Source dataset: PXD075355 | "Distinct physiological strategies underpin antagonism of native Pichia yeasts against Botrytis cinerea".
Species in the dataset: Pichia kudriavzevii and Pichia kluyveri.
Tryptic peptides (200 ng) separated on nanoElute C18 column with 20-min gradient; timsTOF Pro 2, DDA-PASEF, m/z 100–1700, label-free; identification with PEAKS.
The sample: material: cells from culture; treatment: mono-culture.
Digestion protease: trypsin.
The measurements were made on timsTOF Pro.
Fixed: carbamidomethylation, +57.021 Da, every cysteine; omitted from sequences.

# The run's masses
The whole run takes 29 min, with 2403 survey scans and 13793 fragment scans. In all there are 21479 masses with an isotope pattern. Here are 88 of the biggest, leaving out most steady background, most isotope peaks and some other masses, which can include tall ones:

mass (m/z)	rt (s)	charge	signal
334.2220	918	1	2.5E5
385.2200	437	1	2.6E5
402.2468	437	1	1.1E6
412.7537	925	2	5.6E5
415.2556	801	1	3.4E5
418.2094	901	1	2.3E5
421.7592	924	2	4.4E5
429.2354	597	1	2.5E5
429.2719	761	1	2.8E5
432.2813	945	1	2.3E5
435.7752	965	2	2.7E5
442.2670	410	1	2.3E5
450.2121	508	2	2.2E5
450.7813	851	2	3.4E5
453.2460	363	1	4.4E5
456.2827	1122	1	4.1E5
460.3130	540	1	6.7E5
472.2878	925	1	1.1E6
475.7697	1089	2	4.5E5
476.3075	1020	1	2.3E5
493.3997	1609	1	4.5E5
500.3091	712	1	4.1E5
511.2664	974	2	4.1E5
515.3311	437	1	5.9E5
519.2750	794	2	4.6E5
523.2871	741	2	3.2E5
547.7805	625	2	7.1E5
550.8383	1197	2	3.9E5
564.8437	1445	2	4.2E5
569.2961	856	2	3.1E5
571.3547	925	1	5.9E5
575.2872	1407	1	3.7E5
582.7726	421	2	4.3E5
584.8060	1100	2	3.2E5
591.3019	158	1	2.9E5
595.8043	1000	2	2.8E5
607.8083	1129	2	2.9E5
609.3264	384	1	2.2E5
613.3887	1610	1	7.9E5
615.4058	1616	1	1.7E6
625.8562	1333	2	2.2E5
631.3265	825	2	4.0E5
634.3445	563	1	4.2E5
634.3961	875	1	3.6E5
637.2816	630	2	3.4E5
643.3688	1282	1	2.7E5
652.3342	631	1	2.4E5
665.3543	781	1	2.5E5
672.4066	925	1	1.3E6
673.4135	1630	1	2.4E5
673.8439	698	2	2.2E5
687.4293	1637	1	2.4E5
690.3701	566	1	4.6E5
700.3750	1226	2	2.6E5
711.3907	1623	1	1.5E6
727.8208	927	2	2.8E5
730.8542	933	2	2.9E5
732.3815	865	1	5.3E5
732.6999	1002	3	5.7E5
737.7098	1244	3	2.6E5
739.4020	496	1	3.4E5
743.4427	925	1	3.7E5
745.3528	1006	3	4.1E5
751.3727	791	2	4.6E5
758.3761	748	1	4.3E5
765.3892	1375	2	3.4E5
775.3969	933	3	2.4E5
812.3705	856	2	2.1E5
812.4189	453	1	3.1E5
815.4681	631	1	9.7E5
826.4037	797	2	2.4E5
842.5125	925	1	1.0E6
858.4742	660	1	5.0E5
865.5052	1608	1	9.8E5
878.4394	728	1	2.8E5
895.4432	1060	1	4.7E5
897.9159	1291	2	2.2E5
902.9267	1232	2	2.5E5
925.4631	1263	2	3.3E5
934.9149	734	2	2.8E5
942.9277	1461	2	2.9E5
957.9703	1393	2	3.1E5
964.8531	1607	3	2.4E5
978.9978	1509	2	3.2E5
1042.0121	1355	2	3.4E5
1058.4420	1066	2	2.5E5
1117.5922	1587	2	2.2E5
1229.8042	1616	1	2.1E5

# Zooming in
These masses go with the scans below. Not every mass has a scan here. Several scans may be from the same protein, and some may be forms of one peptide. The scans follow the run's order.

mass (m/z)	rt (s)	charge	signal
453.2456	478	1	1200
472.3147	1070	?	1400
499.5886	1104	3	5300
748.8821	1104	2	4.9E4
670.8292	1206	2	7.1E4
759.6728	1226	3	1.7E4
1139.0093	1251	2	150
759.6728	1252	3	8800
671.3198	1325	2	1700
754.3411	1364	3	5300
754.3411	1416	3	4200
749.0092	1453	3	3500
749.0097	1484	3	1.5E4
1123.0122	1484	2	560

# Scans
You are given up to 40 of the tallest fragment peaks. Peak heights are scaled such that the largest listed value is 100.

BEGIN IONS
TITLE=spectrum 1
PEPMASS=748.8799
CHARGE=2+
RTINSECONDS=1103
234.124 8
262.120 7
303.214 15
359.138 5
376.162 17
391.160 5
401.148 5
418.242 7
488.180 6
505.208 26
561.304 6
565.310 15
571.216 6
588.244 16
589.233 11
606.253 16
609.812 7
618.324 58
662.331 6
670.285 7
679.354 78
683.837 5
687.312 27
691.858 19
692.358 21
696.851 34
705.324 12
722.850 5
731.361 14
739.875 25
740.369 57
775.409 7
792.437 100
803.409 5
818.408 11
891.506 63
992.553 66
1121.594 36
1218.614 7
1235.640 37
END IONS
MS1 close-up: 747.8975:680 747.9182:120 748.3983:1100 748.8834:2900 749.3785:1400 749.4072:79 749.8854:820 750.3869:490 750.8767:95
Sequence: NFNETVINFDKR (prob. 0.99)
Source protein: Flocculation protein FLO10 (BOH78_1207, A0A1V2LS79)
Ions assigned:
- a2, 234.12
- b2, 262.12
- y2, 303.21
- b3-NH3, 359.14
- b3, 376.16
- internal-FNE, 391.16
- y3, 418.24
- b4-NH3, 488.18
- b4, 505.21
- y9^2, 561.30
- y4, 565.31
- b5-H2O, 588.24
- b5-NH3, 589.23
- b5, 606.25
- y10-NH3^2, 609.81
- y10^2, 618.32
- y5-NH3, 662.33
- y5, 679.35
- b6-H2O, 687.31
- y11^2, 691.86
- y11^2 13C, 692.36
- b6, 705.32
- precursor-H2O^2, 739.88
- precursor-NH3^2, 740.37
- y6-NH3, 775.41
- y6, 792.44
- b7, 818.41
- y7, 891.51
- y8, 992.55
- y9, 1121.59
- y10-NH3, 1218.61
- y10, 1235.64

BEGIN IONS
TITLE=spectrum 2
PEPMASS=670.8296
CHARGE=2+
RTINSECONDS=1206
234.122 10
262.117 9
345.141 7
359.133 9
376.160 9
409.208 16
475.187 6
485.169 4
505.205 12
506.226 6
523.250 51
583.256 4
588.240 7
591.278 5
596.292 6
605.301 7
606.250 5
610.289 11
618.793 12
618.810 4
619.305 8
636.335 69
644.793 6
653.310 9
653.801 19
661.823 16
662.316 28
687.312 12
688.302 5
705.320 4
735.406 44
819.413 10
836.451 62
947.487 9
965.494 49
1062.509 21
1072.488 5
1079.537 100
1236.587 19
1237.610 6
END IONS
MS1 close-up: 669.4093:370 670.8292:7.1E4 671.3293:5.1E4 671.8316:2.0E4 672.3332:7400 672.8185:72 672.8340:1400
Against scan 1, this peptide measures about 156.10 Da lighter. Recurring here: that scan's b2, b3, b4, b5 and b6. Moved by the same mass: scan 1's y4 to 409.21 (y3 here), y5 to 523.25 (y4 here), y6 to 636.34 (y5 here), y7 to 735.41 (y6 here), y8 to 836.45 (y7 here).
Sequence: NFNETVINFDK (prob. 0.99)
Source protein: Flocculation protein FLO10 (BOH78_1207, A0A1V2LS79)
Ions assigned:
- a2, 234.12
- b2, 262.12
- internal-NET, 345.14
- b3-NH3, 359.13
- b3, 376.16
- y3, 409.21
- b4, 505.21
- y4-NH3, 506.23
- y4, 523.25
- b5-H2O, 588.24
- y10-NH3^2, 605.30
- b5, 606.25
- y5-NH3, 619.31
- y5, 636.34
- precursor-H2O^2, 661.82
- precursor-NH3^2, 662.32
- b6-H2O, 687.31
- b6-NH3, 688.30
- b6, 705.32
- y6, 735.41
- y7-NH3, 819.41
- y7, 836.45
- y8-H2O, 947.49
- y8, 965.49

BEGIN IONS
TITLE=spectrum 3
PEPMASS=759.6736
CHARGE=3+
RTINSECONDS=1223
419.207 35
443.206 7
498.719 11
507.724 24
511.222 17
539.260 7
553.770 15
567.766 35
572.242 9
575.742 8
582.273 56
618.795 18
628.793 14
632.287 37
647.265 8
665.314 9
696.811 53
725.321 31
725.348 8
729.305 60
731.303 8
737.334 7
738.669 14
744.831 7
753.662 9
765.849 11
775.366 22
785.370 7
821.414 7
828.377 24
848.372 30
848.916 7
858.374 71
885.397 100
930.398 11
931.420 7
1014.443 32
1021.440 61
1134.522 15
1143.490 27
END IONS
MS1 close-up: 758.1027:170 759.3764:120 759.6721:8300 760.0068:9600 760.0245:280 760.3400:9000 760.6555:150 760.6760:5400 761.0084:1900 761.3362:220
Sequence: GDGAHSSFVYLEEGVM[Oxidation]YPM[Oxidation]R (prob. 0.90)
Source protein: Flocculation protein FLO10 (BOH78_1207, A0A1V2LS79)
Ions assigned:
- y3, 419.21
- y7^2, 443.21
- y8-H2O^2, 498.72
- y8^2, 507.72
- b10^2, 511.22
- b11^2, 567.77
- y9^2, 572.24
- y4, 582.27
- y10^2, 628.79
- b12^2, 632.29
- y5-CH4SO, 665.31
- b13^2, 696.81
- b14^2, 725.32
- y5, 729.31
- precursor-H2O^3, 753.66
- b15-H2O^2, 765.85
- y6, 828.38
- b16^2, 848.37
- b9, 858.37
- y7, 885.40
- y8, 1014.44
- b10, 1021.44
- b11, 1134.52
- y9, 1143.49

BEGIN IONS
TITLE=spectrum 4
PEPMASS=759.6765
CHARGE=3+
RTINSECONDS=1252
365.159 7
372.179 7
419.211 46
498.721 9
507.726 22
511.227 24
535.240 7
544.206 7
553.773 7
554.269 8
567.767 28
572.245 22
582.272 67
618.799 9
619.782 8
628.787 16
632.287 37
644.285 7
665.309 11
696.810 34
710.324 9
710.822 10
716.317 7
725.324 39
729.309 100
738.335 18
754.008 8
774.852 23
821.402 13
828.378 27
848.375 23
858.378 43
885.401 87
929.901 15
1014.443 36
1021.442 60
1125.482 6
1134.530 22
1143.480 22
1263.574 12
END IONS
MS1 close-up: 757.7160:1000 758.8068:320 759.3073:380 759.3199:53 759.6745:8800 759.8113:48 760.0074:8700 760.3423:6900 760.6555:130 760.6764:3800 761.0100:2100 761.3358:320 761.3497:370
Same precursor as scan 3 and at about the same time. The peaks in common include that scan's y5, y6, y7, y8, y8^2, y9, y9^2 and y10^2.
Sequence: GDGAHSSFVYLEEGVM[Oxidation]YPM[Oxidation]R (prob. 0.90)
Source protein: Flocculation protein FLO10 (BOH78_1207, A0A1V2LS79)
Ions assigned:
- y5^2, 365.16
- internal-LEE, 372.18
- y3, 419.21
- y8-H2O^2, 498.72
- y8^2, 507.73
- b10^2, 511.23
- internal-YLEE, 535.24
- b11^2, 567.77
- y9^2, 572.25
- y4, 582.27
- y10-H2O^2, 619.78
- y10^2, 628.79
- b12^2, 632.29
- y5-CH4SO, 665.31
- b13^2, 696.81
- y11^2, 710.32
- y11^2 13C, 710.82
- b14-H2O^2, 716.32
- b14^2, 725.32
- y5, 729.31
- precursor-NH3^3, 754.01
- b15^2, 774.85
- y7-CH4SO, 821.40
- y6, 828.38
- b16^2, 848.38
- b9, 858.38
- y7, 885.40
- b17^2, 929.90
- y8, 1014.44
- b10, 1021.44
- y9-H2O, 1125.48
- b11, 1134.53
- y9, 1143.48
- b12, 1263.57

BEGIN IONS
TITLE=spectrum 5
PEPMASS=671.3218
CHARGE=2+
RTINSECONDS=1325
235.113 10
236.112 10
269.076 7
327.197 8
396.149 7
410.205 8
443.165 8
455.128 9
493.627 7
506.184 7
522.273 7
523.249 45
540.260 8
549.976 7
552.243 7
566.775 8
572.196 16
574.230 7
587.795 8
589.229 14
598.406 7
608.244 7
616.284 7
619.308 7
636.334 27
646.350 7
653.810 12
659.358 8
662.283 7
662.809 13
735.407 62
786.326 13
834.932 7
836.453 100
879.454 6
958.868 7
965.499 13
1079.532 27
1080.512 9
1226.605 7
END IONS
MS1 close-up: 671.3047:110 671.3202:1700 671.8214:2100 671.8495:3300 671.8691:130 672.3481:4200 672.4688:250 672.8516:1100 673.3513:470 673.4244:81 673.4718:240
Relative to scan 2, this peptide measures about 0.98 Da heavier. Shared peaks include scan 2's y4, y5, y6, y7 and y8. Moved by the same mass: that scan's b4 to 506.18.
Sequence: N[Deamidated]FNETVINFDK (prob. 0.98)
Source protein: Flocculation protein FLO10 (BOH78_1207, A0A1V2LS79)
Ions assigned:
- b4, 506.18
- y4, 523.25
- b5-H2O, 589.23
- y5-NH3, 619.31
- y5, 636.33
- precursor-NH3^2, 662.81
- y6, 735.41
- y7, 836.45
- y8, 965.50
- y9, 1079.53
- b9, 1080.51
- y10, 1226.61

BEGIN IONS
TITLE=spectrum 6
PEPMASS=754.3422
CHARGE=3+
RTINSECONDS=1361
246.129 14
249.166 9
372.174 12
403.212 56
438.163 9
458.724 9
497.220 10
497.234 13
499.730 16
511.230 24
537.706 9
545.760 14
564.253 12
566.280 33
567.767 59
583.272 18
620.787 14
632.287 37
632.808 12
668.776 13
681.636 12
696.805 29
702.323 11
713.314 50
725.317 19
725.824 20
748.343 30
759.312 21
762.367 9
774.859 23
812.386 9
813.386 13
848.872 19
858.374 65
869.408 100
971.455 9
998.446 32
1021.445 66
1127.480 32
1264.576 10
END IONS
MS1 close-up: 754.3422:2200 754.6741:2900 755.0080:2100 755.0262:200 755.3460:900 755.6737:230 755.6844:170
Against scan 3, this peptide measures about 15.99 Da lighter. The peaks in common include that scan's b9, b10, b10^2, b11^2, b12^2, b13^2 and b14^2. Moved by the same mass: that scan's y3 to 403.21, y4 to 566.28, y5 to 713.31, y6 to 812.39, y7 to 869.41.
Sequence: GDGAHSSFVYLEEGVM[Oxidation]YPMR (prob. 0.99)
Source protein: Flocculation protein FLO10 (BOH78_1207, A0A1V2LS79)
Ions assigned:
- y3, 403.21
- y8^2, 499.73
- b10^2, 511.23
- y9^2, 564.25
- y4, 566.28
- b11^2, 567.77
- y10^2, 620.79
- b12^2, 632.29
- b13^2, 696.81
- y11^2, 702.32
- y5, 713.31
- b14^2, 725.32
- b14^2 13C, 725.82
- precursor-H2O^3, 748.34
- b8, 759.31
- b15^2, 774.86
- y6, 812.39
- b9, 858.37
- y7, 869.41
- y8, 998.45
- b10, 1021.45
- y9, 1127.48

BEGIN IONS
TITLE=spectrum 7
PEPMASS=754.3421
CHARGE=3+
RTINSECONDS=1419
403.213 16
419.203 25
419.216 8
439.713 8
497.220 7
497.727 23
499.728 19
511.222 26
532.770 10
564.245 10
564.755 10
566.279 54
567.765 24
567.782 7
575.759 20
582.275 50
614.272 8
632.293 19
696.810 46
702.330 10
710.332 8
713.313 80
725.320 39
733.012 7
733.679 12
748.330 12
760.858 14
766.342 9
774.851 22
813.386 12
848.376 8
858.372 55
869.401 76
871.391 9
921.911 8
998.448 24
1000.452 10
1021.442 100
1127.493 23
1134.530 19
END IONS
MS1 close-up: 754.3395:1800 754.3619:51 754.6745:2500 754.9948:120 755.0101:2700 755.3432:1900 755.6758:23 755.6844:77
Same precursor as scan 6. Shared peaks include scan 6's y4, y5, y7, y8, y8^2, y9, y9^2 and y11^2.
Sequence: GDGAHSSFVYLEEGVM[Oxidation]YPMR (prob. 0.80); else GDGAHSSFVYLEEGVMYPM[Oxidation]R (prob. 0.10)
These differ only in where the modification sits.
Source protein: Flocculation protein FLO10 (BOH78_1207, A0A1V2LS79)
Ions assigned for the first candidate:
- y3, 403.21
- y8^2, 499.73
- b10^2, 511.22
- y9^2, 564.25
- y4, 566.28
- b11^2, 567.77
- b12^2, 632.29
- b13^2, 696.81
- y11^2, 702.33
- y5, 713.31
- b14^2, 725.32
- precursor-CH4SO^3, 733.01
- precursor-H2O^3, 748.33
- b15^2, 774.85
- b16^2, 848.38
- b9, 858.37
- y7, 869.40
- y8, 998.45
- b10, 1021.44
- y9, 1127.49
- b11, 1134.53

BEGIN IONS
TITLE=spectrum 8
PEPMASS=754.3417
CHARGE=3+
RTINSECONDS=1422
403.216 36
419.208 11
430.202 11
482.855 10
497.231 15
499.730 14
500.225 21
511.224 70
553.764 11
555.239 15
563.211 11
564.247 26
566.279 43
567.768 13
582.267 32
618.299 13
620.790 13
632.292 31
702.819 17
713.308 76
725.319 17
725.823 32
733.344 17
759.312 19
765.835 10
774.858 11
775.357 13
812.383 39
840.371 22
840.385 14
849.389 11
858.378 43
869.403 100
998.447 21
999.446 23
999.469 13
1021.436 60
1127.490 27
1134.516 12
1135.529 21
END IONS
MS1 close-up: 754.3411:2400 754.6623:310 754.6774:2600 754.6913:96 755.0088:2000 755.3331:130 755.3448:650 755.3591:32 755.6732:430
The same precursor as scan 6. Shared peaks include that scan's y5, y6, y7, y8, y8^2, y9, y9^2 and y10^2.
Sequence: GDGAHSSFVYLEEGVM[Oxidation]YPMR (prob. 0.98)
Source protein: Flocculation protein FLO10 (BOH78_1207, A0A1V2LS79)
Ions assigned:
- y3, 403.22
- y8^2, 499.73
- b10^2, 511.22
- y9-H2O^2, 555.24
- y9^2, 564.25
- y4, 566.28
- b11^2, 567.77
- y10^2, 620.79
- b12^2, 632.29
- y5, 713.31
- b14^2, 725.32
- b8, 759.31
- b15-H2O^2, 765.84
- b15^2, 774.86
- b15^2 13C, 775.36
- y6, 812.38
- b9-H2O, 840.37
- b9, 858.38
- y7, 869.40
- y8, 998.45
- y8 13C, 999.45
- b10, 1021.44
- y9, 1127.49
- b11, 1134.52

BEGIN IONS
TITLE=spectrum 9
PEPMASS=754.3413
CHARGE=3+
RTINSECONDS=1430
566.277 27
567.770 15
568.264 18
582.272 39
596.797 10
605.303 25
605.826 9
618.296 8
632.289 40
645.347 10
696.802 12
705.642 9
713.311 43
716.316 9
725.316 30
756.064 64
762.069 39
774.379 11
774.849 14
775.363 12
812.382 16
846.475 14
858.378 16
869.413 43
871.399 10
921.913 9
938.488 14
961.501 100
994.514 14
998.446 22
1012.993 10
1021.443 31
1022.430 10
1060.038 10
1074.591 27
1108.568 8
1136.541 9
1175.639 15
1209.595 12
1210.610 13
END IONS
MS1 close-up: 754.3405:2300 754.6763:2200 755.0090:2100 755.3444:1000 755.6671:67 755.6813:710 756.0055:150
Same precursor as scan 8 and at about the same time. A modification may sit on another residue here, which would move the fragments between the two sites. Recurring here: scan 8's b11^2, b12^2, b14^2, b15^2, y5, y6, y7 and y8.
Sequence: GDGAHSSFVYLEEGVMYPM[Oxidation]R (prob. 0.60); else GDGAHSSFVYLEEGVM[Oxidation]YPMR (prob. 0.30)
These differ only in where the modification sits.
Source protein: Flocculation protein FLO10 (BOH78_1207, A0A1V2LS79)
Ions assigned for the first candidate:
- b11^2, 567.77
- y4, 582.27
- b12^2, 632.29
- b13^2, 696.80
- y5, 713.31
- b14-H2O^2, 716.32
- b14^2, 725.32
- b15^2, 774.85
- y6, 812.38
- b9, 858.38
- y7, 869.41
- b17^2, 921.91
- y8, 998.45
- b10, 1021.44

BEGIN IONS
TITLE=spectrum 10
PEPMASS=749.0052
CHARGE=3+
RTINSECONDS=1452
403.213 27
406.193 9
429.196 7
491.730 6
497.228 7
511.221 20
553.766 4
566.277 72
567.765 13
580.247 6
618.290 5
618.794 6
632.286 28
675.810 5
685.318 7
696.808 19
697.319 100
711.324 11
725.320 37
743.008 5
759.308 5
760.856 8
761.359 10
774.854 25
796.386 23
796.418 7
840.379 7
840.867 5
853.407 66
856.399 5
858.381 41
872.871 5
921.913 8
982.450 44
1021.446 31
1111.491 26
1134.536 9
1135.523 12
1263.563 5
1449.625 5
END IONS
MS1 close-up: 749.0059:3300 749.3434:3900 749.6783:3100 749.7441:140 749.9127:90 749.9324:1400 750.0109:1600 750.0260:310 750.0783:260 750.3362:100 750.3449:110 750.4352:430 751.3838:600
Compared with scan 8, the neutral mass is about 16.01 Da lighter. The peaks in common include scan 8's b10, b10^2, b11^2, b12^2, b14^2, b15^2, y3 and y4. Shifted by that mass, divided by the ion's charge: scan 8's y6 to 796.39, y7 to 853.41, y8 to 982.45, y8^2 to 491.73, y9 to 1111.49.
Sequence: GDGAHSSFVYLEEGVMYPMR (prob. 0.99)
Source protein: Flocculation protein FLO10 (BOH78_1207, A0A1V2LS79)
Ions assigned:
- y3, 403.21
- internal-LEEG, 429.20
- y8^2, 491.73
- b10^2, 511.22
- y4, 566.28
- b11^2, 567.77
- b12^2, 632.29
- y11-H2O^2, 685.32
- b13^2, 696.81
- y5, 697.32
- b14^2, 725.32
- precursor-H2O^3, 743.01
- b8, 759.31
- b15^2, 774.85
- y6, 796.39
- b16^2, 840.38
- y7, 853.41
- b9, 858.38
- b17^2, 921.91
- y8, 982.45
- b10, 1021.45
- y9, 1111.49
- b12, 1263.56
- b14, 1449.63

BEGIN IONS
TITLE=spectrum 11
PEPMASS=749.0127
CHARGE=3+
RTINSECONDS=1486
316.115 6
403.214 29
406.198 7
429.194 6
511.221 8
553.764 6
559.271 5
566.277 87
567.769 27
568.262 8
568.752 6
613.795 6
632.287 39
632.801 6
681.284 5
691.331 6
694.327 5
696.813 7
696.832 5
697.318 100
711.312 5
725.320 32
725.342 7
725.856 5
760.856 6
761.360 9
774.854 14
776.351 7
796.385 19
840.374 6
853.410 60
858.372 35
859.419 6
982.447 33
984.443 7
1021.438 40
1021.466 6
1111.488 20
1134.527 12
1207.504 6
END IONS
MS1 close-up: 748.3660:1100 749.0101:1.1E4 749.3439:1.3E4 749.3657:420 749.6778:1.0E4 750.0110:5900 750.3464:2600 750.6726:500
Same precursor as scan 10. The peaks in common include that scan's b16^2, y3, y4, y5, y6, y7, y8 and y9.
Sequence: GDGAHSSFVYLEEGVMYPMR (prob. 0.90)
Source protein: Flocculation protein FLO10 (BOH78_1207, A0A1V2LS79)
Ions assigned:
- internal-EEG, 316.12
- y3, 403.21
- internal-YLE, 406.20
- b10^2, 511.22
- y4, 566.28
- b11^2, 567.77
- b12^2, 632.29
- y11^2, 694.33
- b13^2, 696.81
- y5, 697.32
- b14^2, 725.32
- b15^2, 774.85
- y6, 796.39
- b16^2, 840.37
- y7, 853.41
- b9, 858.37
- y8, 982.45
- b10, 1021.44
- y9, 1111.49
- b11, 1134.53

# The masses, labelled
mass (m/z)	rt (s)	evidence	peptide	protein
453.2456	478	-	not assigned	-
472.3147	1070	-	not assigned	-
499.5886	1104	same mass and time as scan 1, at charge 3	NFNETVINFDKR	Flocculation protein FLO10 (A0A1V2LS79)
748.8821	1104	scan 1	NFNETVINFDKR	Flocculation protein FLO10 (A0A1V2LS79)
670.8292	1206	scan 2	NFNETVINFDK	Flocculation protein FLO10 (A0A1V2LS79)
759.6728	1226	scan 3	GDGAHSSFVYLEEGVM[Oxidation]YPM[Oxidation]R	Flocculation protein FLO10 (A0A1V2LS79)
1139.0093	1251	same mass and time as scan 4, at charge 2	GDGAHSSFVYLEEGVM[Oxidation]YPM[Oxidation]R	Flocculation protein FLO10 (A0A1V2LS79)
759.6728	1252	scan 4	GDGAHSSFVYLEEGVM[Oxidation]YPM[Oxidation]R	Flocculation protein FLO10 (A0A1V2LS79)
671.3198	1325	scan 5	N[Deamidated]FNETVINFDK	Flocculation protein FLO10 (A0A1V2LS79)
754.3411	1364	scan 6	GDGAHSSFVYLEEGVM[Oxidation]YPMR	Flocculation protein FLO10 (A0A1V2LS79)
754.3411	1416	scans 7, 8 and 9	GDGAHSSFVYLEEGVM[Oxidation]YPMR	Flocculation protein FLO10 (A0A1V2LS79)
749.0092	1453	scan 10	GDGAHSSFVYLEEGVMYPMR	Flocculation protein FLO10 (A0A1V2LS79)
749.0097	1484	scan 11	GDGAHSSFVYLEEGVMYPMR	Flocculation protein FLO10 (A0A1V2LS79)
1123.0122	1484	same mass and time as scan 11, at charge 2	GDGAHSSFVYLEEGVMYPMR	Flocculation protein FLO10 (A0A1V2LS79)

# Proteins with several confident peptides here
- Scans 1, 2, 3, 4, 5, 6, 7, 8, 9, 10 and 11: 3 peptides of Flocculation protein FLO10 (BOH78_1207, A0A1V2LS79). These scans cover residues 167-186 and 212-223 of its 693 residues.